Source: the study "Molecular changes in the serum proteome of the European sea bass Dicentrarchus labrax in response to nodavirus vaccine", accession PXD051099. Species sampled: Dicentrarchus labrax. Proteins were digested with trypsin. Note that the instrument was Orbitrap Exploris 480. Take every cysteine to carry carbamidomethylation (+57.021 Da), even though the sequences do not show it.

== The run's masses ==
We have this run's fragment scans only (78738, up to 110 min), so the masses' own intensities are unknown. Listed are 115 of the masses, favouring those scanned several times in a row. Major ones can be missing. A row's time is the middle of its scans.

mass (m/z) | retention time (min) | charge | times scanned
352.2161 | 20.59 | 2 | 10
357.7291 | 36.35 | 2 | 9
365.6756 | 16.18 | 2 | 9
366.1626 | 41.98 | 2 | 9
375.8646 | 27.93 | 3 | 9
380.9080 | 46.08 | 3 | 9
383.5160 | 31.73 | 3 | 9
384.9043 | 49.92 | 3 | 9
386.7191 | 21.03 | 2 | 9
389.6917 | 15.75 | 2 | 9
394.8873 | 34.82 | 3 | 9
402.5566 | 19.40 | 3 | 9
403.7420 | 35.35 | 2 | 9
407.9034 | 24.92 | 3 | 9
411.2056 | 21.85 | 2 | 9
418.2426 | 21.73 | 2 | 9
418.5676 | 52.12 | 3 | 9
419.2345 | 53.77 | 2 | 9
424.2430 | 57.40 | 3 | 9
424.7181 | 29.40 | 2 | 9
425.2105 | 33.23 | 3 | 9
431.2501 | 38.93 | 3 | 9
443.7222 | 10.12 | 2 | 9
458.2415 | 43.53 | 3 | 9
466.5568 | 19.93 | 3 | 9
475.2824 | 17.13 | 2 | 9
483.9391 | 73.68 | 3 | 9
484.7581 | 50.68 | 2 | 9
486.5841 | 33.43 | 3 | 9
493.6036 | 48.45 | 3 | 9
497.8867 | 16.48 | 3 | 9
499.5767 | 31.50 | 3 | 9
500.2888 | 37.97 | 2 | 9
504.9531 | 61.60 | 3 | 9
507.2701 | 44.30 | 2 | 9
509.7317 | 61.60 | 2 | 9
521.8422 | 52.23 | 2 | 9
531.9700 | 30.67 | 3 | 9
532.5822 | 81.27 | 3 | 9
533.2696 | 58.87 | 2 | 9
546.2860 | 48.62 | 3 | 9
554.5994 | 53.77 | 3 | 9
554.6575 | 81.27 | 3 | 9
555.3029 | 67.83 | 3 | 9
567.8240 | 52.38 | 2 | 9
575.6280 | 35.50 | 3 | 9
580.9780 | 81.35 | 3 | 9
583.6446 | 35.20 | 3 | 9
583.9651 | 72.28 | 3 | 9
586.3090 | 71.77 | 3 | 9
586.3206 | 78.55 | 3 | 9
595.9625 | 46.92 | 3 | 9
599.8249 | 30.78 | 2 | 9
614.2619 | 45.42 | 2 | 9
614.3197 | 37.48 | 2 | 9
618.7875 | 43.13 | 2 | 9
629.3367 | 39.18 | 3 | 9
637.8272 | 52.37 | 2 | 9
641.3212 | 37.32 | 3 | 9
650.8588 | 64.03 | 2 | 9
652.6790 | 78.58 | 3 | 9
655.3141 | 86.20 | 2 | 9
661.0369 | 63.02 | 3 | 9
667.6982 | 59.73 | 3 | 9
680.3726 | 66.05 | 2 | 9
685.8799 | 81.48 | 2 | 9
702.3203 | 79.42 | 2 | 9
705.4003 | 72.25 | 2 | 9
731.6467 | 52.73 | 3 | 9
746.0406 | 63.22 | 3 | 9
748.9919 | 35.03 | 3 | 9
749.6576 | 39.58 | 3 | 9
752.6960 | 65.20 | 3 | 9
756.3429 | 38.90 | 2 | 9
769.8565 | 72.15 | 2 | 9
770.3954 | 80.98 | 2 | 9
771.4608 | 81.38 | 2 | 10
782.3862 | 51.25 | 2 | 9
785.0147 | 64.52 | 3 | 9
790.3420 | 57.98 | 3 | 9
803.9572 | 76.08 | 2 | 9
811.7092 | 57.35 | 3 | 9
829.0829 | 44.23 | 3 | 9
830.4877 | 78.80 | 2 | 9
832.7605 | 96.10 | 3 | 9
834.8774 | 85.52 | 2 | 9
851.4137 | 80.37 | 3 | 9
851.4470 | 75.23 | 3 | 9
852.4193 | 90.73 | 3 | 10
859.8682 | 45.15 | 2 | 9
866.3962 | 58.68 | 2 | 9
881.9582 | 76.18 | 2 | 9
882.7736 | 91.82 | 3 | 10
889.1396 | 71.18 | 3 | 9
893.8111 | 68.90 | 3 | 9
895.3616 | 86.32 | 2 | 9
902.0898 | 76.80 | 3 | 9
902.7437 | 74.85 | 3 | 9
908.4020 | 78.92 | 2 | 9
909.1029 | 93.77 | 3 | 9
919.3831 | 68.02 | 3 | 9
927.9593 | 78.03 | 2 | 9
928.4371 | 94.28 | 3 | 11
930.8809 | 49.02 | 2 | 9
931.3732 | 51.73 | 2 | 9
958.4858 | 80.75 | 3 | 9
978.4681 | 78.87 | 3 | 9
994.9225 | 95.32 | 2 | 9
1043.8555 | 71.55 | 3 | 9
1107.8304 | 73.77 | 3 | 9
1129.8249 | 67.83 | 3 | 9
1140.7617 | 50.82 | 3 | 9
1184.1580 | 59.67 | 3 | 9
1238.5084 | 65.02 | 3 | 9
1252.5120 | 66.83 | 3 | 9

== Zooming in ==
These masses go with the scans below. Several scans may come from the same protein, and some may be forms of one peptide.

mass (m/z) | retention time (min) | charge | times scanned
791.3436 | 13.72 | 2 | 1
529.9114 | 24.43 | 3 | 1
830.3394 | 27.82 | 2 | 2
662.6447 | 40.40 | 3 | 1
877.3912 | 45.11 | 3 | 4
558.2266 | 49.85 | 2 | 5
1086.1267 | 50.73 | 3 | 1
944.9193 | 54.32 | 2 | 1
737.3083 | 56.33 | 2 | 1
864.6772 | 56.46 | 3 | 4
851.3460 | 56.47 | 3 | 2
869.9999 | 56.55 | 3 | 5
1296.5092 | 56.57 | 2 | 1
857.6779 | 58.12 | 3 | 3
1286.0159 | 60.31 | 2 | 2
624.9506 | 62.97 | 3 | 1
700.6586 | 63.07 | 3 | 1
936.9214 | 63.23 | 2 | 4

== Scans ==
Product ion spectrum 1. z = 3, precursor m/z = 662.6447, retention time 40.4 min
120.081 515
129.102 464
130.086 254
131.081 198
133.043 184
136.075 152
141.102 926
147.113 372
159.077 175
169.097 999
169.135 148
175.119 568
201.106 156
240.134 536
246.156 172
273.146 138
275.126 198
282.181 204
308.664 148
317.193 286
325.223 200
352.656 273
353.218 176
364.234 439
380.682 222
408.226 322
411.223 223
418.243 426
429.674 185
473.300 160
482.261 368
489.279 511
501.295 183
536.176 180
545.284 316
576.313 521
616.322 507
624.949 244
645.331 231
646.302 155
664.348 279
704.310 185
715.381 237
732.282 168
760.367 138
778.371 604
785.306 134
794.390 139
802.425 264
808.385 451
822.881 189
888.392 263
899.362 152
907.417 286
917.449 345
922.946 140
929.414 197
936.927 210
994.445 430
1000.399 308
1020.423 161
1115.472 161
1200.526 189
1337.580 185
Best candidate: IPMGHIHSITNDCDFTK (99%)
Peak assignments: 147.11 = y1, 785.31 = y6, 899.36 = y7, 1000.40 = y8, 1200.53 = y10, 1337.58 = y11, 822.88 = y14^2+, 888.39 = y15^2+, 936.93 = y16^2+, 624.95 = y16^3+, 129.10 = y1-H2O, 130.09 = y1-NH3, 120.08 = immonium F, 133.04 = immonium C(cam)

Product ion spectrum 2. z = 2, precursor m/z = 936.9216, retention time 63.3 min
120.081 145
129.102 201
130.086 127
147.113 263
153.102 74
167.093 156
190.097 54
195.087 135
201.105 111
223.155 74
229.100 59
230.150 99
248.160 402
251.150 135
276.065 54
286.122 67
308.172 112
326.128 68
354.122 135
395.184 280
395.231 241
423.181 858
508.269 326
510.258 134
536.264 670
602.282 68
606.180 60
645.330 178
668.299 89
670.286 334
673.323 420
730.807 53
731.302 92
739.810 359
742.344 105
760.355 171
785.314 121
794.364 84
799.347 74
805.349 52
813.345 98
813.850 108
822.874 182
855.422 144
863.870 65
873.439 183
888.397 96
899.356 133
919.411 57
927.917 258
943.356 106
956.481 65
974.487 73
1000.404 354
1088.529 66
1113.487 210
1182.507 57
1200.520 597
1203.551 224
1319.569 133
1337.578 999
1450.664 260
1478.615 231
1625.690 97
Against scan 1, this peptide measures about 113.08 Da lighter. Recurring here: that scan's y1, y6, y7, y8, y10, y11, y14^2+ and y15^2+.
Best candidate: PMGHIHSITNDCDFTK (99%)
Peak assignments: 147.11 = y1, 248.16 = y2, 395.23 = y3, 510.26 = y4, 670.29 = y5, 785.31 = y6, 899.36 = y7, 1000.40 = y8, 1113.49 = y9, 1200.52 = y10, 1337.58 = y11, 1450.66 = y12, 794.36 = y13^2+, 822.87 = y14^2+, 888.40 = y15^2+, 229.10 = b2, 286.12 = b3, 423.18 = b4, 536.26 = b5, 673.32 = b6, 760.36 = b7, 873.44 = b8, 974.49 = b9, 1088.53 = b10, 1203.55 = b11, 602.28 = b11^2+, 1478.62 = b13, 739.81 = b13^2+, 1625.69 = b14, 813.35 = b14^2+, 863.87 = b15^2+, 129.10 = y1-H2O, 130.09 = y1-NH3, 230.15 = y2-H2O, 1182.51 = y10-H2O, 1319.57 = y11-H2O, 742.34 = b7-H2O, 855.42 = b8-H2O, 956.48 = b9-H2O, 730.81 = b13-H2O^2+, 731.30 = b13-NH3^2+, 201.11 = a2, 395.18 = a4, 508.27 = a5, 645.33 = a6, 927.92 = p-H2O^2+, 167.09 = internal GH-CO, 195.09 = internal GH, 223.16 = internal HI-CO, 251.15 = internal HI, 276.07 = internal DC, 308.17 = internal GHI, 326.13 = internal MGH, 120.08 = immonium F, 813.85 = b14^2+ M+1

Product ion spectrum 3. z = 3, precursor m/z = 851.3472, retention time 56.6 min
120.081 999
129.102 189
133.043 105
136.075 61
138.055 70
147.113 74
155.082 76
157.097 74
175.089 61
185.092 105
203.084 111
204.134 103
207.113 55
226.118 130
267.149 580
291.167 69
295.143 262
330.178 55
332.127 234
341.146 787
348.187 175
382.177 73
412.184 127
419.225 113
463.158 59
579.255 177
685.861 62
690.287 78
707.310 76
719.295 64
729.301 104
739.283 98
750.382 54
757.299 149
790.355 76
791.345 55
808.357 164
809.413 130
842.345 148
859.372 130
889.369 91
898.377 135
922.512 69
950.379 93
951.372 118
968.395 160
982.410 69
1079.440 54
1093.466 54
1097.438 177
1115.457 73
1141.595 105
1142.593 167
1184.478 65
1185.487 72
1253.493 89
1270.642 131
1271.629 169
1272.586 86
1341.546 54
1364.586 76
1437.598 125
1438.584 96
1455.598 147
Best candidate: FFSSGCAPGADPSSS[Dehydrated]FCTQCAGSGK (65%) / FFSSGCAPGADPSS[Dehydrated]SFCTQCAGSGK (15%) / FFSSGCAPGADPS[Dehydrated]SSFCTQCAGSGK (10%)
Same sequence; the site is what is uncertain.
Peak assignments (best match): 147.11 = y1, 204.13 = y2, 291.17 = y3, 348.19 = y4, 419.23 = y5, 579.26 = y6, 707.31 = y7, 808.36 = y8, 968.40 = y9, 1115.46 = y10, 1184.48 = y11, 1455.60 = y14, 898.38 = y18^2+, 295.14 = b2, 382.18 = b3, 757.30 = b7, 982.41 = b10, 1097.44 = b11, 129.10 = y1-H2O, 330.18 = y4-H2O, 690.29 = y7-NH3, 790.36 = y8-H2O, 791.35 = y8-NH3, 950.38 = y9-H2O, 951.37 = y9-NH3, 1253.49 = y12-H2O, 1438.58 = y14-NH3, 719.30 = y14-H2O^2+, 889.37 = y18-H2O^2+, 739.28 = b7-H2O, 1079.44 = b11-H2O, 267.15 = a2, 729.30 = a7, 155.08 = internal PG, 157.10 = internal PS-CO, 185.09 = internal PS, 226.12 = internal APG, 341.15 = internal PGAD, 120.08 = immonium F, 133.04 = immonium C(cam), 1185.49 = y11 M+1

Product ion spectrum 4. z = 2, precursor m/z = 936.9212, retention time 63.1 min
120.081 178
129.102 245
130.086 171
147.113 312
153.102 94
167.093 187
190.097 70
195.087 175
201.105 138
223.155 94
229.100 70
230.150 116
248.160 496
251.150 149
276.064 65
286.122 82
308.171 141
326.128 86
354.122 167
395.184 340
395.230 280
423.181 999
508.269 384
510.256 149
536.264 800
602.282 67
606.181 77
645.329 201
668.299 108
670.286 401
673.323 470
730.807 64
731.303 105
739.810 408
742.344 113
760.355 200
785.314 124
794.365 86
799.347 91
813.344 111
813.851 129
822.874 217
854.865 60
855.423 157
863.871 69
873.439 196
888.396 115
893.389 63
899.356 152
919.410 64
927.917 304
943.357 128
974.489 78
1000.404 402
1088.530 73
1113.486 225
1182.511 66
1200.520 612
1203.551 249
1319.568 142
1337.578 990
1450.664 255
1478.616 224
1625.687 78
Same precursor as scan 2 and at about the same time. Recurring here: scan 2's y8, y9, y10, y11, y12, y13^2+, y14^2+ and y15^2+.
Best candidate: PMGHIHSITNDCDFTK (99%)
Peak assignments: 147.11 = y1, 248.16 = y2, 395.23 = y3, 510.26 = y4, 670.29 = y5, 785.31 = y6, 899.36 = y7, 1000.40 = y8, 1113.49 = y9, 1200.52 = y10, 1337.58 = y11, 1450.66 = y12, 794.37 = y13^2+, 822.87 = y14^2+, 888.40 = y15^2+, 229.10 = b2, 286.12 = b3, 423.18 = b4, 536.26 = b5, 673.32 = b6, 760.36 = b7, 873.44 = b8, 974.49 = b9, 1088.53 = b10, 1203.55 = b11, 602.28 = b11^2+, 1478.62 = b13, 739.81 = b13^2+, 1625.69 = b14, 813.34 = b14^2+, 863.87 = b15^2+, 129.10 = y1-H2O, 130.09 = y1-NH3, 230.15 = y2-H2O, 1182.51 = y10-H2O, 1319.57 = y11-H2O, 742.34 = b7-H2O, 855.42 = b8-H2O, 730.81 = b13-H2O^2+, 731.30 = b13-NH3^2+, 854.87 = b15-H2O^2+, 201.11 = a2, 395.18 = a4, 508.27 = a5, 645.33 = a6, 927.92 = p-H2O^2+, 167.09 = internal GH-CO, 195.09 = internal GH, 223.16 = internal HI-CO, 251.15 = internal HI, 276.06 = internal DC, 308.17 = internal GHI, 326.13 = internal MGH, 120.08 = immonium F, 813.85 = b14^2+ M+1

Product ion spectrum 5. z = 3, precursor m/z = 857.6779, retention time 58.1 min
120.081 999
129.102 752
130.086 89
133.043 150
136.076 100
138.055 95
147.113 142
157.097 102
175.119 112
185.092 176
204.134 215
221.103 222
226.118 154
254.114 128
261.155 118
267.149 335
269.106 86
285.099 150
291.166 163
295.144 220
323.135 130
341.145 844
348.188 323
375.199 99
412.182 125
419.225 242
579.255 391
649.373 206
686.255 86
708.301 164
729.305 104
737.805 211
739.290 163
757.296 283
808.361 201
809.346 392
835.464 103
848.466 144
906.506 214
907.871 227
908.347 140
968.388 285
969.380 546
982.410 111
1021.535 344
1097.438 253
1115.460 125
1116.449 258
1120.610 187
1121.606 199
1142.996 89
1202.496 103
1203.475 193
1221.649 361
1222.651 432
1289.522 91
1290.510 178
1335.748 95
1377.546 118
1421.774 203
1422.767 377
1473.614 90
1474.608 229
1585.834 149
Best candidate: FFSSGCAPGADPSSSFCTQ[Deamidated]CAGSGK (99%)
Peak assignments: 147.11 = y1, 204.13 = y2, 291.17 = y3, 348.19 = y4, 419.23 = y5, 579.26 = y6, 708.30 = y7, 809.35 = y8, 969.38 = y9, 1116.45 = y10, 1203.48 = y11, 1290.51 = y12, 1377.55 = y13, 1474.61 = y14, 737.81 = y14^2+, 907.87 = y18^2+, 295.14 = b2, 686.26 = b6, 757.30 = b7, 982.41 = b10, 1097.44 = b11, 129.10 = y1-H2O, 130.09 = y1-NH3, 739.29 = b7-H2O, 267.15 = a2, 729.31 = a7, 157.10 = internal PS-CO, 185.09 = internal PS, 226.12 = internal APG, 341.15 = internal PGAD, 120.08 = immonium F, 133.04 = immonium C(cam)

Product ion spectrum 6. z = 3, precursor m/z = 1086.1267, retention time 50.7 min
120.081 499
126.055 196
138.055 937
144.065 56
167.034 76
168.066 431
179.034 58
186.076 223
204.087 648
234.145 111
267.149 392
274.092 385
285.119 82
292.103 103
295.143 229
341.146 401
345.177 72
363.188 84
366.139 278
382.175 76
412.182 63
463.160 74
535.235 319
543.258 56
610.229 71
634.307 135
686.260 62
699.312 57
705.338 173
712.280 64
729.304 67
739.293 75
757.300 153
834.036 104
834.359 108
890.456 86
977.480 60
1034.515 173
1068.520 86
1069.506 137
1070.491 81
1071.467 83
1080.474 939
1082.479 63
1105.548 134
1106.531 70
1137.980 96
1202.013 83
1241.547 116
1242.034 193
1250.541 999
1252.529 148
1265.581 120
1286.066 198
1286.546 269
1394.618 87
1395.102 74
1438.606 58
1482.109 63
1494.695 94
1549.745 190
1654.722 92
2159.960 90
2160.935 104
Relative to scan 5, this peptide measures about 685.35 Da heavier. Shared peaks include that scan's b2, b6 and b7. Shifted by that mass, divided by the ion's charge: that scan's y8 to 1494.70 (y15 here), y9 to 1654.72 (y16 here), y14 to 2159.96 (y21 here), y14^2+ to 1080.47 (y21^2+ here), y18^2+ to 1250.54 (y25^2+ here).
Best candidate: FFSSGCAPGADPSSSFCTQCAGSGKAVGDESK (99%)
Peak assignments: 234.15 = y2, 363.19 = y3, 535.24 = y5, 634.31 = y6, 705.34 = y7, 890.46 = y9, 977.48 = y10, 1034.52 = y11, 1105.55 = y12, 1265.58 = y13, 1494.70 = y15, 1654.72 = y16, 2159.96 = y21, 1080.47 = y21^2+, 1137.98 = y22^2+, 1202.01 = y24^2+, 1250.54 = y25^2+, 1286.07 = y26^2+, 295.14 = b2, 382.18 = b3, 686.26 = b6, 757.30 = b7, 345.18 = y3-H2O, 1071.47 = y21-H2O^2+, 1241.55 = y25-H2O^2+, 1242.03 = y25-NH3^2+, 739.29 = b7-H2O, 1438.61 = b29-H2O^2+, 267.15 = a2, 729.30 = a7, 341.15 = internal PGAD, 120.08 = immonium F

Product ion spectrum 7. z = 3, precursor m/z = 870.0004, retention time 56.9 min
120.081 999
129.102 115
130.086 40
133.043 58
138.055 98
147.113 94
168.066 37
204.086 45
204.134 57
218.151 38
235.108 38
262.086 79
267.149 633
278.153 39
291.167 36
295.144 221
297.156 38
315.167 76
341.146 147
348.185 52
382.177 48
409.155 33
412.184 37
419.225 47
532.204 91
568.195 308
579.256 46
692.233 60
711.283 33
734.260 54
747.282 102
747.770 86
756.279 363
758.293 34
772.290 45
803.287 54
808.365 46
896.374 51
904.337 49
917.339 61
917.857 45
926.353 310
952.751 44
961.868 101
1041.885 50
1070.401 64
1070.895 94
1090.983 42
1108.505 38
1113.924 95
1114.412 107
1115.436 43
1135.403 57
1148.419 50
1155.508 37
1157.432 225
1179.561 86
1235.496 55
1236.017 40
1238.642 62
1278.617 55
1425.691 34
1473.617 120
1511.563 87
Against scan 5, this peptide measures about 36.97 Da heavier. Shared peaks include scan 5's b2, y1, y2, y3, y4, y5 and y6. Moved by the same mass, divided by the ion's charge: that scan's y18^2+ to 926.35.
Best candidate: FFSSGCAPGADPSSSFCTQCAGSGK + a calcium ion in place of two protons (+37.947 Da) (site open) (90%)
Peak assignments: 147.11 = y1, 204.13 = y2, 291.17 = y3, 348.19 = y4, 419.23 = y5, 579.26 = y6, 808.37 = y8, 1473.62 = y14, 926.35 = y18^2+, 961.87 = y19^2+, 1041.89 = y20^2+, 1070.40 = y21^2+, 1113.92 = y22^2+, 1157.43 = y23^2+, 295.14 = b2, 382.18 = b3, 129.10 = y1-H2O, 130.09 = y1-NH3, 917.34 = y18-H2O^2+, 1148.42 = y23-H2O^2+, 267.15 = a2, 235.11 = internal FS, 262.09 = internal CT, 297.16 = internal APGA, 409.16 = internal FCT, 120.08 = immonium F, 133.04 = immonium C(cam), 1070.90 = y21^2+ M+1

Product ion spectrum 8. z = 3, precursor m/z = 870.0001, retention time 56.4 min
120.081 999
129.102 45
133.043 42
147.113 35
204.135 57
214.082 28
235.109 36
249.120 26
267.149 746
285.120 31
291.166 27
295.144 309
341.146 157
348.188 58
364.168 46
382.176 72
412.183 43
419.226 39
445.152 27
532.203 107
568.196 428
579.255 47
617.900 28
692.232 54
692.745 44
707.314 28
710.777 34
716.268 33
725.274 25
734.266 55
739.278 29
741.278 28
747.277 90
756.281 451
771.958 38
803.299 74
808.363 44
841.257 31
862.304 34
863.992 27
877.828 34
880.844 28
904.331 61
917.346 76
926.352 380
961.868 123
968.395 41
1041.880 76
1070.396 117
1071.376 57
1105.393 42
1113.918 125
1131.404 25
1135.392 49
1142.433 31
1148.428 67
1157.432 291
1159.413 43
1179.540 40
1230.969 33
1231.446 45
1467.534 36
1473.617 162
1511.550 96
Same precursor as scan 7. Shared peaks include scan 7's y8, y14, y18^2+, y19^2+, y20^2+, y21^2+, y22^2+ and y23^2+.
Best candidate: FFSSGCAPGADPSSSFCTQCAGSGK with a calcium ion in place of two protons (+37.947 Da) (unlocalised) (90%)
Peak assignments: 147.11 = y1, 204.14 = y2, 291.17 = y3, 348.19 = y4, 419.23 = y5, 579.26 = y6, 707.31 = y7, 808.36 = y8, 968.40 = y9, 1473.62 = y14, 877.83 = y17^2+, 926.35 = y18^2+, 961.87 = y19^2+, 1041.88 = y20^2+, 1070.40 = y21^2+, 1113.92 = y22^2+, 1157.43 = y23^2+, 771.96 = y23^3+, 1230.97 = y24^2+, 295.14 = b2, 382.18 = b3, 1135.39 = b11, 129.10 = y1-H2O, 917.35 = y18-H2O^2+, 1105.39 = y22-NH3^2+, 1148.43 = y23-H2O^2+, 364.17 = b3-H2O, 267.15 = a2, 863.99 = p-H2O^3+, 235.11 = internal FS, 120.08 = immonium F, 133.04 = immonium C(cam)

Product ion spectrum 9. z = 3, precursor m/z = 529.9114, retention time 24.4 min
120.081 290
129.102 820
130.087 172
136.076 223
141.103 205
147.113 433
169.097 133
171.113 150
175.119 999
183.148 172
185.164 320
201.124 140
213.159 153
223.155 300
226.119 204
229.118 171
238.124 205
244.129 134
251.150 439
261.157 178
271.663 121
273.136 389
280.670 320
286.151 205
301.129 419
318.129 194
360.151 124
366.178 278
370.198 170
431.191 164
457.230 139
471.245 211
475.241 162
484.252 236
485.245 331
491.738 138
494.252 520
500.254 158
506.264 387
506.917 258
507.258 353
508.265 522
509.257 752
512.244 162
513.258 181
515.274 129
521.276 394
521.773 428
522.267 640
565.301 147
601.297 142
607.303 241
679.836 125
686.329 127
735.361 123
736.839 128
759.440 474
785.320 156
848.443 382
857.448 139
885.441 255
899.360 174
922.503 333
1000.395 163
Relative to scan 4, the neutral mass is about 285.12 Da lighter. Recurring here: scan 4's y1, y6, y7 and y8. Shifted by that mass: that scan's b5 to 251.15 (b2 here), b7 to 475.24 (b4 here).
Best candidate: HIHSITNDCDFTK (99%)
Peak assignments: 147.11 = y1, 785.32 = y6, 899.36 = y7, 1000.40 = y8, 251.15 = b2, 475.24 = b4, 238.12 = b4^2+, 129.10 = y1-H2O, 130.09 = y1-NH3, 370.20 = b3-H2O, 457.23 = b4-H2O, 229.12 = b4-H2O^2+, 223.16 = a2, 120.08 = immonium F

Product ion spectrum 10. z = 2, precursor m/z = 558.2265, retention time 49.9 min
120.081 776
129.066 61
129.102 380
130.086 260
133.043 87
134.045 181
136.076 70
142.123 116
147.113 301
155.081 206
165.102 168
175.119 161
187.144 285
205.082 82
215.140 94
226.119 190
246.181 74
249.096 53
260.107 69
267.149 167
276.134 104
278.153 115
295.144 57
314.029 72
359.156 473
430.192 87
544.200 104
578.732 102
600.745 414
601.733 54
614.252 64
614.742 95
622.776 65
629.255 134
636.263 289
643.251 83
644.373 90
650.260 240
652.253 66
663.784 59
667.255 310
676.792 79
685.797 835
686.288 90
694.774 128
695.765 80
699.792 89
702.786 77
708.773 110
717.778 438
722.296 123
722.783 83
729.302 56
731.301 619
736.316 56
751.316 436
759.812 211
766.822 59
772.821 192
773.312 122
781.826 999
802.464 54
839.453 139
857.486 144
Best candidate: FFSSGCAPGAD (75%)
Peak assignments: 134.05 = y1, 205.08 = y2, 359.16 = y4, 430.19 = y5, 295.14 = b2, 267.15 = a2, 120.08 = immonium F, 133.04 = immonium C(cam)

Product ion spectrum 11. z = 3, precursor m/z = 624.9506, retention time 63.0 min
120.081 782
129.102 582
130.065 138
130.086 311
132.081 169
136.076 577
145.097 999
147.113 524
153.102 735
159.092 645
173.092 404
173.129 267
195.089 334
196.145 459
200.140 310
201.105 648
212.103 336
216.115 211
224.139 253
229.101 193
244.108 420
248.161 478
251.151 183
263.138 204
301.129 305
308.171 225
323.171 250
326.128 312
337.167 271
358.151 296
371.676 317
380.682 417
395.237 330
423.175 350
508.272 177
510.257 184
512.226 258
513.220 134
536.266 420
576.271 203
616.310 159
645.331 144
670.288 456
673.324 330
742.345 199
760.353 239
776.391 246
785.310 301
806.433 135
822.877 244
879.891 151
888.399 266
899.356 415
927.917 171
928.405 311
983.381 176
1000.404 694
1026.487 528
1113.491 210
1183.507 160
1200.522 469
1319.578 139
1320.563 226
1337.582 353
Same neutral mass as scan 2, at another charge and at about the same time. Recurring here: scan 2's y6, y7, y8, y9, y10, y11, y14^2+ and y15^2+.
Best candidate: PMGHIHSITNDCDFTK (99%)
Peak assignments: 147.11 = y1, 248.16 = y2, 510.26 = y4, 670.29 = y5, 785.31 = y6, 899.36 = y7, 1000.40 = y8, 1113.49 = y9, 1200.52 = y10, 1337.58 = y11, 822.88 = y14^2+, 888.40 = y15^2+, 229.10 = b2, 536.27 = b5, 673.32 = b6, 337.17 = b6^2+, 760.35 = b7, 380.68 = b7^2+, 129.10 = y1-H2O, 130.09 = y1-NH3, 983.38 = y8-NH3, 1319.58 = y11-H2O, 1320.56 = y11-NH3, 879.89 = y15-NH3^2+, 742.35 = b7-H2O, 371.68 = b7-H2O^2+, 201.11 = a2, 508.27 = a5, 645.33 = a6, 195.09 = internal GH, 251.15 = internal HI, 308.17 = internal GHI, 326.13 = internal MGH, 120.08 = immonium F

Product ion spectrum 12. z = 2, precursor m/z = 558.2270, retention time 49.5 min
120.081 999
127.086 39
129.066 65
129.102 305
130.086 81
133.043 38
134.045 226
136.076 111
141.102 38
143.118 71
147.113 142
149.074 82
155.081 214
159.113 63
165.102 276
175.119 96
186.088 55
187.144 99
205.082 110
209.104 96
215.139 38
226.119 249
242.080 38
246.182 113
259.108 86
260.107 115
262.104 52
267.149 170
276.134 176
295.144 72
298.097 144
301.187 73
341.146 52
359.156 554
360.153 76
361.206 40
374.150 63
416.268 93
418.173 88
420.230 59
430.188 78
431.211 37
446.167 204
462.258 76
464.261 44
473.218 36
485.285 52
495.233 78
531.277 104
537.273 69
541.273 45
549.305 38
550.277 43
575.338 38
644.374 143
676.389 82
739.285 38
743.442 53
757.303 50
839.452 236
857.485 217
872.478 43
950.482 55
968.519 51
Best candidate: FFSSGCAPGAD (99%)
Peak assignments: 134.05 = y1, 205.08 = y2, 262.10 = y3, 359.16 = y4, 295.14 = b2, 757.30 = b7, 341.15 = y4-H2O, 739.29 = b7-H2O, 267.15 = a2, 226.12 = internal APG, 120.08 = immonium F, 133.04 = immonium C(cam)

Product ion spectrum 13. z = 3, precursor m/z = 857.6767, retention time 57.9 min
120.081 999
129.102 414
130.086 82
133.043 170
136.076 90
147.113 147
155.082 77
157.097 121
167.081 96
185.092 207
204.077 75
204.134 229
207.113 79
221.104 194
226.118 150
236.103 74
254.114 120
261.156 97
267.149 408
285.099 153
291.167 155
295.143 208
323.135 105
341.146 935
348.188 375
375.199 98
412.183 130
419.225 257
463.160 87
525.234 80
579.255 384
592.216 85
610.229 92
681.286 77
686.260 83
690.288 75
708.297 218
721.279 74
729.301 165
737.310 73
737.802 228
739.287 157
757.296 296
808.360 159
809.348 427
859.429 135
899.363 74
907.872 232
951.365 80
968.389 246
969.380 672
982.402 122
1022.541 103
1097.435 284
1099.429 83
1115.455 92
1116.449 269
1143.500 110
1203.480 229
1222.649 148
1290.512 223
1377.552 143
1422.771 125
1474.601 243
The same precursor as scan 5 and at about the same time. The peaks in common include that scan's y9, y10, y11, y12, y13, y14, y14^2+ and y18^2+.
Best candidate: FFSSGCAPGADPSSSFCTQ[Deamidated]CAGSGK (99%)
Peak assignments: 147.11 = y1, 204.13 = y2, 291.17 = y3, 348.19 = y4, 419.23 = y5, 579.26 = y6, 708.30 = y7, 809.35 = y8, 969.38 = y9, 1116.45 = y10, 1203.48 = y11, 1290.51 = y12, 1377.55 = y13, 1474.60 = y14, 737.80 = y14^2+, 907.87 = y18^2+, 295.14 = b2, 686.26 = b6, 757.30 = b7, 982.40 = b10, 1097.44 = b11, 129.10 = y1-H2O, 130.09 = y1-NH3, 690.29 = y7-H2O, 951.37 = y9-H2O, 1099.43 = y10-NH3, 899.36 = y18-NH3^2+, 739.29 = b7-H2O, 267.15 = a2, 729.30 = a7, 155.08 = internal PG, 157.10 = internal PS-CO, 167.08 = internal PS-H2O, 185.09 = internal PS, 226.12 = internal APG, 341.15 = internal PGAD, 525.23 = internal PGADPS, 120.08 = immonium F, 133.04 = immonium C(cam)

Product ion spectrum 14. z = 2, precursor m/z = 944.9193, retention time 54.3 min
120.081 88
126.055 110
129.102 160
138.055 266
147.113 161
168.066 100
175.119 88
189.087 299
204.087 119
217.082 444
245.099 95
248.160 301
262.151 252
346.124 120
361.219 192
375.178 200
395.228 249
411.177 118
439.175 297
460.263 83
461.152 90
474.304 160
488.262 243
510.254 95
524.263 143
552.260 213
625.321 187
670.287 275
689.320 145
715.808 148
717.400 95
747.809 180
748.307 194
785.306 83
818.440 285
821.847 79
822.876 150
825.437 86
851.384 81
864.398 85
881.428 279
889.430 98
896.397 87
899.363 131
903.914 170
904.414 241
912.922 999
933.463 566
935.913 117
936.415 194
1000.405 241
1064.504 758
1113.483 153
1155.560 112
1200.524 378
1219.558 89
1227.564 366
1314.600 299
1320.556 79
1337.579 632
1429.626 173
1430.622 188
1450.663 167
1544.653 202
Relative to scan 11, the neutral mass is about 15.99 Da heavier. The peaks in common include that scan's y5, y6, y7, y8, y9, y10, y11 and y14^2+. Shifted by that mass, divided by the ion's charge: scan 11's b2 to 245.10, b5 to 552.26, b6 to 689.32, y15^2+ to 896.40.
Best candidate: PM[Oxidation]GHIHSITNDCDFTK (98%)
Peak assignments: 147.11 = y1, 248.16 = y2, 395.23 = y3, 510.25 = y4, 670.29 = y5, 785.31 = y6, 899.36 = y7, 1000.41 = y8, 1113.48 = y9, 1200.52 = y10, 1337.58 = y11, 1450.66 = y12, 822.88 = y14^2+, 896.40 = y15^2+, 245.10 = b2, 439.18 = b4, 552.26 = b5, 689.32 = b6, 889.43 = b8, 1219.56 = b11, 747.81 = b13^2+, 129.10 = y1-H2O, 1320.56 = y11-NH3, 864.40 = y15-CH4SO^2+, 375.18 = b4-CH4SO, 488.26 = b5-CH4SO, 625.32 = b6-CH4SO, 825.44 = b8-CH4SO, 1155.56 = b11-CH4SO, 1430.62 = b13-CH4SO, 524.26 = a5, 912.92 = p-CH4SO^2+, 935.91 = p-H2O^2+, 936.42 = p-NH3^2+, 120.08 = immonium F, 748.31 = b13^2+ M+1

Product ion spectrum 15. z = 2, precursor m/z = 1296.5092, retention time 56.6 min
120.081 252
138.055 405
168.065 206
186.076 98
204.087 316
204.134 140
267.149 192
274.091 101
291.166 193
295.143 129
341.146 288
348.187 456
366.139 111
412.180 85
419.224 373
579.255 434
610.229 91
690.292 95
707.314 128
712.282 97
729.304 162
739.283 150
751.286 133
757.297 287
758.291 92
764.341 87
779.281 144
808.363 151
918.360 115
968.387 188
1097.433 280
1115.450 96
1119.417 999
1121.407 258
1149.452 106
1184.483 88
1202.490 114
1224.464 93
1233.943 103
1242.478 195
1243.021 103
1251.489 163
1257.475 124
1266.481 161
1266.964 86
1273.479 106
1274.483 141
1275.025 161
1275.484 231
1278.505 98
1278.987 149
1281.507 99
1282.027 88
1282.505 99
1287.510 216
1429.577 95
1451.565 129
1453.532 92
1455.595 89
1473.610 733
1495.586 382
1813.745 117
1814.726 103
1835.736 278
Compared with scan 8, this peptide measures about 15.97 Da lighter. Recurring here: scan 8's y3, y4, y5, y6, y7, y8, y9 and y14. Shifted by that mass, divided by the ion's charge: scan 8's b11 to 1119.42, y18^2+ to 918.36, y23^2+ to 1149.45.
Best candidate: FFSSGCAPGADPSSSFCTQCAGSGK, carrying a sodium ion in place of a proton (+21.982 Da) at an undetermined site (90%)
Peak assignments: 204.13 = y2, 291.17 = y3, 348.19 = y4, 419.22 = y5, 579.26 = y6, 707.31 = y7, 808.36 = y8, 968.39 = y9, 1115.45 = y10, 1202.49 = y11, 1473.61 = y14, 1835.74 = y18, 918.36 = y18^2+, 1149.45 = y23^2+, 295.14 = b2, 757.30 = b7, 1119.42 = b11, 690.29 = y7-NH3, 1184.48 = y11-H2O, 1455.60 = y14-H2O, 739.28 = b7-H2O, 267.15 = a2, 729.30 = a7, 1287.51 = p-H2O^2+, 120.08 = immonium F

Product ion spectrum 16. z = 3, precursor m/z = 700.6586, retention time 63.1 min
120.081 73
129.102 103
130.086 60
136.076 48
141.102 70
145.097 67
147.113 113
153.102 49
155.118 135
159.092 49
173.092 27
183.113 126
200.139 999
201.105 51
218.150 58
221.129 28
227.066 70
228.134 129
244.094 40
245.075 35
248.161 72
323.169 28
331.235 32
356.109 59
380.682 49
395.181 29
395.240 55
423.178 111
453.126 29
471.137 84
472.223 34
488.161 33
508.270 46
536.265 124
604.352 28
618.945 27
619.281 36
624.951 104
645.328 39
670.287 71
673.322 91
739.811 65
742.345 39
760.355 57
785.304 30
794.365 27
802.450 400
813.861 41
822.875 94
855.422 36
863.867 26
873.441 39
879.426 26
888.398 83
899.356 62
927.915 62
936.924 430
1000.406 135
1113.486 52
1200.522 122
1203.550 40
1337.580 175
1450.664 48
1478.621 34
Compared with scan 1, this peptide measures about 114.04 Da heavier. Shared peaks include scan 1's y7, y8, y10, y11, y14^2+, y15^2+, y16^2+ and y16^3+.
Best candidate: NIPMGHIHSITNDCDFTK (99%)
Peak assignments: 147.11 = y1, 248.16 = y2, 670.29 = y5, 899.36 = y7, 1000.41 = y8, 1113.49 = y9, 1200.52 = y10, 1337.58 = y11, 1450.66 = y12, 794.37 = y13^2+, 822.88 = y14^2+, 888.40 = y15^2+, 936.92 = y16^2+, 624.95 = y16^3+, 228.13 = b2, 129.10 = y1-H2O, 130.09 = y1-NH3, 927.92 = y16-H2O^2+, 200.14 = a2, 423.18 = internal PMGH, 536.27 = internal PMGHI, 673.32 = internal PMGHIH, 120.08 = immonium F

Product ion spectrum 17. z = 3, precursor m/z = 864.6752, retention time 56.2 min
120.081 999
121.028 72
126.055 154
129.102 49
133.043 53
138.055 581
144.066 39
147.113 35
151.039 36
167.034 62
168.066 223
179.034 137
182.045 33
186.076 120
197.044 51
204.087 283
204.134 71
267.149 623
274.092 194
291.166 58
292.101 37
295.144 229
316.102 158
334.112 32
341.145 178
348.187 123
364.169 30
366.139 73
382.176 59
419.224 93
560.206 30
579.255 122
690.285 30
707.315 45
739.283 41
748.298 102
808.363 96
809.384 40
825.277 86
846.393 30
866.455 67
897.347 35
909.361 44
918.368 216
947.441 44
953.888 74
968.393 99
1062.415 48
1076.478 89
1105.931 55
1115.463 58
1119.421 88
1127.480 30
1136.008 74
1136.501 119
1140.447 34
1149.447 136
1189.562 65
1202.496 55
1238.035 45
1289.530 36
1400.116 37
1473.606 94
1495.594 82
The same neutral mass as scan 15, at another charge and at about the same time. The peaks in common include scan 15's y7, y8, y9, y10, y11, y14, y18^2+ and y23^2+.
Best candidate: FFSSGCAPGADPSSSFCTQCAGSGK, carrying a sodium ion in place of a proton (+21.982 Da) at an undetermined site (90%)
Peak assignments: 147.11 = y1, 204.13 = y2, 291.17 = y3, 348.19 = y4, 419.22 = y5, 579.26 = y6, 707.32 = y7, 808.36 = y8, 968.39 = y9, 1115.46 = y10, 1202.50 = y11, 1289.53 = y12, 1473.61 = y14, 918.37 = y18^2+, 953.89 = y19^2+, 1062.42 = y21^2+, 1105.93 = y22^2+, 1149.45 = y23^2+, 295.14 = b2, 382.18 = b3, 1119.42 = b11, 129.10 = y1-H2O, 690.29 = y7-NH3, 909.36 = y18-H2O^2+, 1140.45 = y23-H2O^2+, 364.17 = b3-H2O, 739.28 = b7-H2O, 267.15 = a2, 120.08 = immonium F, 133.04 = immonium C(cam)

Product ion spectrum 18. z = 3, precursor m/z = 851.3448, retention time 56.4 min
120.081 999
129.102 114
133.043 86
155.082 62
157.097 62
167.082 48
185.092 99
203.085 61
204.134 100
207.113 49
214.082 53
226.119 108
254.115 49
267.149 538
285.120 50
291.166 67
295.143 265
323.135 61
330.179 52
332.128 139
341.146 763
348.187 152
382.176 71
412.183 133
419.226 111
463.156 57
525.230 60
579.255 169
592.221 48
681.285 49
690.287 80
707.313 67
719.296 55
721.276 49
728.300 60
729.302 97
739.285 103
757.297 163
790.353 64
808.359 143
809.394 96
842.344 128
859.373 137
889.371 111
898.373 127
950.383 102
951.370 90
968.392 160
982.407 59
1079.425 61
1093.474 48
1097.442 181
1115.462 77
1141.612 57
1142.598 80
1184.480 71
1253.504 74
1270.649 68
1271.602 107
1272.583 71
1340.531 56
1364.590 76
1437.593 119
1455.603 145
Compared with scan 13, this peptide measures about 19.00 Da lighter. The peaks in common include scan 13's b7, b10, b11, y2, y3, y4, y5 and y6. Shifted by that mass, divided by the ion's charge: scan 13's y11 to 1184.48, y14 to 1455.60, y14^2+ to 728.30, y18^2+ to 898.37.
Best candidate: FFSSGCAPGADPSSS[Dehydrated]FCTQCAGSGK (70%) / FFSSGCAPGADPSS[Dehydrated]SFCTQCAGSGK (15%)
Same sequence; the site is what is uncertain.
Peak assignments (best match): 204.13 = y2, 291.17 = y3, 348.19 = y4, 419.23 = y5, 579.26 = y6, 707.31 = y7, 808.36 = y8, 968.39 = y9, 1115.46 = y10, 1184.48 = y11, 1455.60 = y14, 728.30 = y14^2+, 898.37 = y18^2+, 295.14 = b2, 382.18 = b3, 757.30 = b7, 982.41 = b10, 1097.44 = b11, 129.10 = y1-H2O, 330.18 = y4-H2O, 690.29 = y7-NH3, 790.35 = y8-H2O, 950.38 = y9-H2O, 951.37 = y9-NH3, 1253.50 = y12-H2O, 1340.53 = y13-H2O, 719.30 = y14-H2O^2+, 889.37 = y18-H2O^2+, 739.29 = b7-H2O, 1079.43 = b11-H2O, 267.15 = a2, 729.30 = a7, 155.08 = internal PG, 157.10 = internal PS-CO, 167.08 = internal PS-H2O, 185.09 = internal PS, 226.12 = internal APG, 341.15 = internal PGAD, 525.23 = internal PGADPS, 120.08 = immonium F, 133.04 = immonium C(cam)

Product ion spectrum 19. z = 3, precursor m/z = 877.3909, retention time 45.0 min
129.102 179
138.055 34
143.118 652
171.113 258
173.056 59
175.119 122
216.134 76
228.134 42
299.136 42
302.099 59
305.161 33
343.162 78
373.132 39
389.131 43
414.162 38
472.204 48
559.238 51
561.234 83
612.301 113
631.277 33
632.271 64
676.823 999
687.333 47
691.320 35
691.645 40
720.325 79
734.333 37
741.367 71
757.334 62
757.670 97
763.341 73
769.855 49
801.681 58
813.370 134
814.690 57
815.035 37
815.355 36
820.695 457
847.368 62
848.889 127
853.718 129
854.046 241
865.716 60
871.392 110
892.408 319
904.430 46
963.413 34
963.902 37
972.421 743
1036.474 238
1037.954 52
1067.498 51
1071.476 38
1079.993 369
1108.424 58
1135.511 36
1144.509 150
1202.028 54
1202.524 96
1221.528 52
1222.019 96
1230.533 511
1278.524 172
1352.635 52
Best candidate: AVGDESKCSASADERYYGYAGAFR (99%)
Peak assignments: 175.12 = y1, 741.37 = y7, 904.43 = y8, 1067.50 = y9, 612.30 = y10^2+, 1352.64 = y11, 676.82 = y11^2+, 734.33 = y12^2+, 769.86 = y13^2+, 813.37 = y14^2+, 848.89 = y15^2+, 892.41 = y16^2+, 972.42 = y17^2+, 1036.47 = y18^2+, 1079.99 = y19^2+, 1144.51 = y20^2+, 1202.03 = y21^2+, 801.68 = y21^3+, 1230.53 = y22^2+, 853.72 = y23^3+, 171.11 = b2, 228.13 = b3, 343.16 = b4, 472.20 = b5, 559.24 = b6, 687.33 = b7, 847.37 = b8, 1278.52 = b13, 305.16 = y2-NH3, 963.41 = y17-H2O^2+, 963.90 = y17-NH3^2+, 1071.48 = y19-NH3^2+, 1135.51 = y20-H2O^2+, 1221.53 = y22-H2O^2+, 1222.02 = y22-NH3^2+, 143.12 = a2, 871.39 = p-H2O^3+, 173.06 = internal GD, 216.13 = internal SK, 302.10 = internal GDE, 389.13 = internal GDES, 854.05 = y23^3+ M+1, 1202.52 = y21^2+ M+1

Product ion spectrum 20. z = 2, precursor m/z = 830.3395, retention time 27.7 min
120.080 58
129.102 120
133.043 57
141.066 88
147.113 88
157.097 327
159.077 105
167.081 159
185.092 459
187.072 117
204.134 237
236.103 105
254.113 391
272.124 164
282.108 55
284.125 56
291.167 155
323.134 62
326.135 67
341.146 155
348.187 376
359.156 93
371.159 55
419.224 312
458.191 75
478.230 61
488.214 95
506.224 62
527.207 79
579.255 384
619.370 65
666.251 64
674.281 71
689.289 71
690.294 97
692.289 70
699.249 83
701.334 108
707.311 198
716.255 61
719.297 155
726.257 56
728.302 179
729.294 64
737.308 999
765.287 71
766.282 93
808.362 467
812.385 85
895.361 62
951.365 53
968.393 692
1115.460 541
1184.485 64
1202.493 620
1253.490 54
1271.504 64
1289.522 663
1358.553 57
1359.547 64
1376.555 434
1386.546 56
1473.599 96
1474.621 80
Compared with scan 13, the neutral mass is about 911.34 Da lighter. Shared peaks include that scan's y1, y2, y3, y4, y5 and y6.
Best candidate: ADPSSSFCTQCAGSGK (99%)
Peak assignments: 147.11 = y1, 204.13 = y2, 291.17 = y3, 348.19 = y4, 419.22 = y5, 579.26 = y6, 707.31 = y7, 808.36 = y8, 968.39 = y9, 1115.46 = y10, 1202.49 = y11, 1289.52 = y12, 1376.56 = y13, 1473.60 = y14, 737.31 = y14^2+, 187.07 = b2, 284.13 = b3, 371.16 = b4, 458.19 = b5, 692.29 = b7, 129.10 = y1-H2O, 690.29 = y7-NH3, 951.37 = y9-NH3, 1184.49 = y11-H2O, 1271.50 = y12-H2O, 1358.55 = y13-H2O, 728.30 = y14-H2O^2+, 527.21 = b6-H2O, 674.28 = b7-H2O, 159.08 = a2, 157.10 = internal PS-CO, 167.08 = internal PS-H2O, 185.09 = internal PS, 254.11 = internal PSS-H2O, 272.12 = internal PSS, 359.16 = internal PSSS, 506.22 = internal PSSSF, 666.25 = internal PSSSFC, 120.08 = immonium F, 133.04 = immonium C(cam), 1359.55 = y13-H2O M+1

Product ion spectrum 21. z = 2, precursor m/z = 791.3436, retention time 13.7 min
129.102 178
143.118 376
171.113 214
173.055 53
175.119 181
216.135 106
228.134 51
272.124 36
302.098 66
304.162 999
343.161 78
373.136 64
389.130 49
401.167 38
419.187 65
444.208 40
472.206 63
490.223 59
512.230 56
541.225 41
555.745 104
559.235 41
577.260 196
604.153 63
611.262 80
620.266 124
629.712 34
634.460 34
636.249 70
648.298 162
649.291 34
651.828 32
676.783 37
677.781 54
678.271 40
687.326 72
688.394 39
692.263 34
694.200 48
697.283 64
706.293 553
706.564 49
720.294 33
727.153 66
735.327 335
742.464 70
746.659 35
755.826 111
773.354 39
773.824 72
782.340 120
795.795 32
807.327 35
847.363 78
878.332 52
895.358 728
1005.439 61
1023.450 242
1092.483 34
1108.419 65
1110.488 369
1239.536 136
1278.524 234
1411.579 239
Against scan 19, this peptide measures about 1048.48 Da lighter. Shared peaks include scan 19's b3, b4, b5, b6, b7, b8, b13 and y1. Moved by the same mass, divided by the ion's charge: that scan's y11 to 304.16 (y2 here), y18^2+ to 512.23 (y9^2+ here), y19^2+ to 555.75 (y10^2+ here), y20^2+ to 620.27 (y11^2+ here), y21^2+ to 677.78 (y12^2+ here).
Best candidate: AVGDESKCSASADER (99%)
Peak assignments: 175.12 = y1, 304.16 = y2, 419.19 = y3, 490.22 = y4, 577.26 = y5, 648.30 = y6, 735.33 = y7, 895.36 = y8, 1023.45 = y9, 512.23 = y9^2+, 1110.49 = y10, 555.75 = y10^2+, 1239.54 = y11, 620.27 = y11^2+, 677.78 = y12^2+, 1411.58 = y13, 706.29 = y13^2+, 755.83 = y14^2+, 171.11 = b2, 228.13 = b3, 343.16 = b4, 472.21 = b5, 559.24 = b6, 687.33 = b7, 847.36 = b8, 1005.44 = b10, 1278.52 = b13, 878.33 = y8-NH3, 611.26 = y11-H2O^2+, 697.28 = y13-H2O^2+, 541.23 = b6-H2O, 143.12 = a2, 444.21 = a5, 782.34 = p-H2O^2+, 173.06 = internal GD, 216.14 = internal SK, 272.12 = internal VGD, 302.10 = internal GDE, 389.13 = internal GDES, 401.17 = internal VGDE

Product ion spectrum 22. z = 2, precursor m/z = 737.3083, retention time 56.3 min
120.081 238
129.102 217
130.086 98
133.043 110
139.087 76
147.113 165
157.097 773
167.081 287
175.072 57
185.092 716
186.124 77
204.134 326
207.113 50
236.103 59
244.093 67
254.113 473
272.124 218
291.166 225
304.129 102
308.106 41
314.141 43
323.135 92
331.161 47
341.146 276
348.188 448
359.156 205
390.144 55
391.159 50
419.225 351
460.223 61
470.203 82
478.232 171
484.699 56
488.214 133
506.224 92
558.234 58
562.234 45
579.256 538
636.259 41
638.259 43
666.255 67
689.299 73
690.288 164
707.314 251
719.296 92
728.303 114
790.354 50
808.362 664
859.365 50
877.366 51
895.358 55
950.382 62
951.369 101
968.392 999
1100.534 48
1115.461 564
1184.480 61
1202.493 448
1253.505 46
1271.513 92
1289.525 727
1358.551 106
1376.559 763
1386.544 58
Against scan 20, the neutral mass is about 186.06 Da lighter. Recurring here: scan 20's y6, y7, y8, y9, y10, y11, y12 and y13. Moved by the same mass: that scan's b4 to 185.09 (b2 here), b5 to 272.12 (b3 here), b7 to 506.22 (b5 here).
Best candidate: PSSSFCTQCAGSGK (99%)
Peak assignments: 147.11 = y1, 204.13 = y2, 291.17 = y3, 348.19 = y4, 419.23 = y5, 579.26 = y6, 707.31 = y7, 808.36 = y8, 968.39 = y9, 484.70 = y9^2+, 1115.46 = y10, 558.23 = y10^2+, 1202.49 = y11, 1289.53 = y12, 1376.56 = y13, 185.09 = b2, 272.12 = b3, 359.16 = b4, 506.22 = b5, 666.26 = b6, 895.36 = b8, 129.10 = y1-H2O, 130.09 = y1-NH3, 186.12 = y2-H2O, 331.16 = y4-NH3, 562.23 = y6-NH3, 689.30 = y7-H2O, 690.29 = y7-NH3, 790.35 = y8-H2O, 950.38 = y9-H2O, 951.37 = y9-NH3, 1184.48 = y11-H2O, 1271.51 = y12-H2O, 636.26 = y12-H2O^2+, 1358.55 = y13-H2O, 167.08 = b2-H2O, 254.11 = b3-H2O, 341.15 = b4-H2O, 488.21 = b5-H2O, 157.10 = a2, 478.23 = a5, 638.26 = a6, 728.30 = p-H2O^2+, 175.07 = internal SS, 308.11 = internal FC, 390.14 = internal CTQ, 120.08 = immonium F, 133.04 = immonium C(cam)

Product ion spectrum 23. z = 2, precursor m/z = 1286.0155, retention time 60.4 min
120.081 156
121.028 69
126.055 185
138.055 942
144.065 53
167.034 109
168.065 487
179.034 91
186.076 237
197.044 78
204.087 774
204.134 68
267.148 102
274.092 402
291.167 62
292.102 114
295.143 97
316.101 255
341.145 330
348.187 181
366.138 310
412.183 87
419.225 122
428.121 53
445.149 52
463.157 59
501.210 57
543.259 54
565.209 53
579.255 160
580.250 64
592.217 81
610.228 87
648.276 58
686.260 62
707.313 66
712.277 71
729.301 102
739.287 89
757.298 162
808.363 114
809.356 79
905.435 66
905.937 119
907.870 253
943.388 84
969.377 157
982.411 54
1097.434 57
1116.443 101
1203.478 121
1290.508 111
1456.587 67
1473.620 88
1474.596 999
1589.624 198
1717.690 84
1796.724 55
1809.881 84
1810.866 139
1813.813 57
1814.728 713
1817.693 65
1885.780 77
Same neutral mass as scan 5, at another charge, but 2 min later. Recurring here: scan 5's y5, y6, y9, y10, y11, y12, y14 and y18^2+.
Best candidate: FFSSGCAPGADPSSSFCTQ[Deamidated]CAGSGK (70%)
Peak assignments: 204.13 = y2, 291.17 = y3, 348.19 = y4, 419.23 = y5, 579.26 = y6, 969.38 = y9, 1116.44 = y10, 1203.48 = y11, 1290.51 = y12, 1474.60 = y14, 1589.62 = y15, 1717.69 = y17, 1814.73 = y18, 907.87 = y18^2+, 1885.78 = y19, 943.39 = y19^2+, 295.14 = b2, 686.26 = b6, 757.30 = b7, 982.41 = b10, 1097.43 = b11, 1456.59 = y14-H2O, 1796.72 = y18-H2O, 739.29 = b7-H2O, 267.15 = a2, 729.30 = a7, 341.15 = internal PGAD, 120.08 = immonium F

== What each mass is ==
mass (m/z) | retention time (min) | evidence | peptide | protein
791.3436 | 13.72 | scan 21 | AVGDESKCSASADER | Serotransferrin (A0A8C4EEN9)
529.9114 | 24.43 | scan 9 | HIHSITNDCDFTK | Serotransferrin (A0A8C4EEN9)
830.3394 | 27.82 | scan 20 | ADPSSSFCTQCAGSGK | Serotransferrin (A0A8C4EEN9)
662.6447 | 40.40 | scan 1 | IPMGHIHSITNDCDFTK | Serotransferrin (A0A8C4EEN9)
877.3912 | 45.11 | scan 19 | AVGDESKCSASADERYYGYAGAFR | Serotransferrin (A0A8C4EEN9)
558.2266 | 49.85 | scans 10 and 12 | FFSSGCAPGAD | Serotransferrin (A0A8C4EEN9)
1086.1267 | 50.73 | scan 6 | FFSSGCAPGADPSSSFCTQCAGSGKAVGDESK | Serotransferrin (A0A8C4EEN9)
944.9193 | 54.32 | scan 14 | PM[Oxidation]GHIHSITNDCDFTK | Serotransferrin (A0A8C4EEN9)
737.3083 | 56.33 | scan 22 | PSSSFCTQCAGSGK | Serotransferrin (A0A8C4EEN9)
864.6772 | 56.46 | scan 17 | FFSSGCAPGADPSSSFCTQCAGSGK + a sodium ion in place of a proton (+21.982 Da) (site open) | Serotransferrin (A0A8C4EEN9)
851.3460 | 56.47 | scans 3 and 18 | FFSSGCAPGADPSSS[Dehydrated]FCTQCAGSGK (site uncertain) | Serotransferrin (A0A8C4EEN9)
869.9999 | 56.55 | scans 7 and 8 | FFSSGCAPGADPSSSFCTQCAGSGK with a calcium ion in place of two protons (+37.947 Da); the site is not settled | Serotransferrin (A0A8C4EEN9)
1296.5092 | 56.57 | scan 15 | FFSSGCAPGADPSSSFCTQCAGSGK, carrying a sodium ion in place of a proton (+21.982 Da) at an undetermined site | Serotransferrin (A0A8C4EEN9)
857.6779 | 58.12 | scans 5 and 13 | FFSSGCAPGADPSSSFCTQ[Deamidated]CAGSGK | Serotransferrin (A0A8C4EEN9)
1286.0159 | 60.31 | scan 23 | FFSSGCAPGADPSSSFCTQ[Deamidated]CAGSGK (uncertain) | Serotransferrin (A0A8C4EEN9), if the peptide is right
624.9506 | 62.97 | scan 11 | PMGHIHSITNDCDFTK | Serotransferrin (A0A8C4EEN9)
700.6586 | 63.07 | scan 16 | NIPMGHIHSITNDCDFTK | Serotransferrin (A0A8C4EEN9)
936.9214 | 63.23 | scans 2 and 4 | PMGHIHSITNDCDFTK | Serotransferrin (A0A8C4EEN9)

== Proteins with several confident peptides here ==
- Scans 1, 2, 3, 4, 5, 6, 7, 8, 9, 11, 12, 13, 14, 15, 16, 17, 18, 19, 20, 21 and 22: 11 peptides of Serotransferrin (A0A8C4EEN9). These scans cover residues 457-523 of its 685 residues. Scans 10 and 23 may belong here too.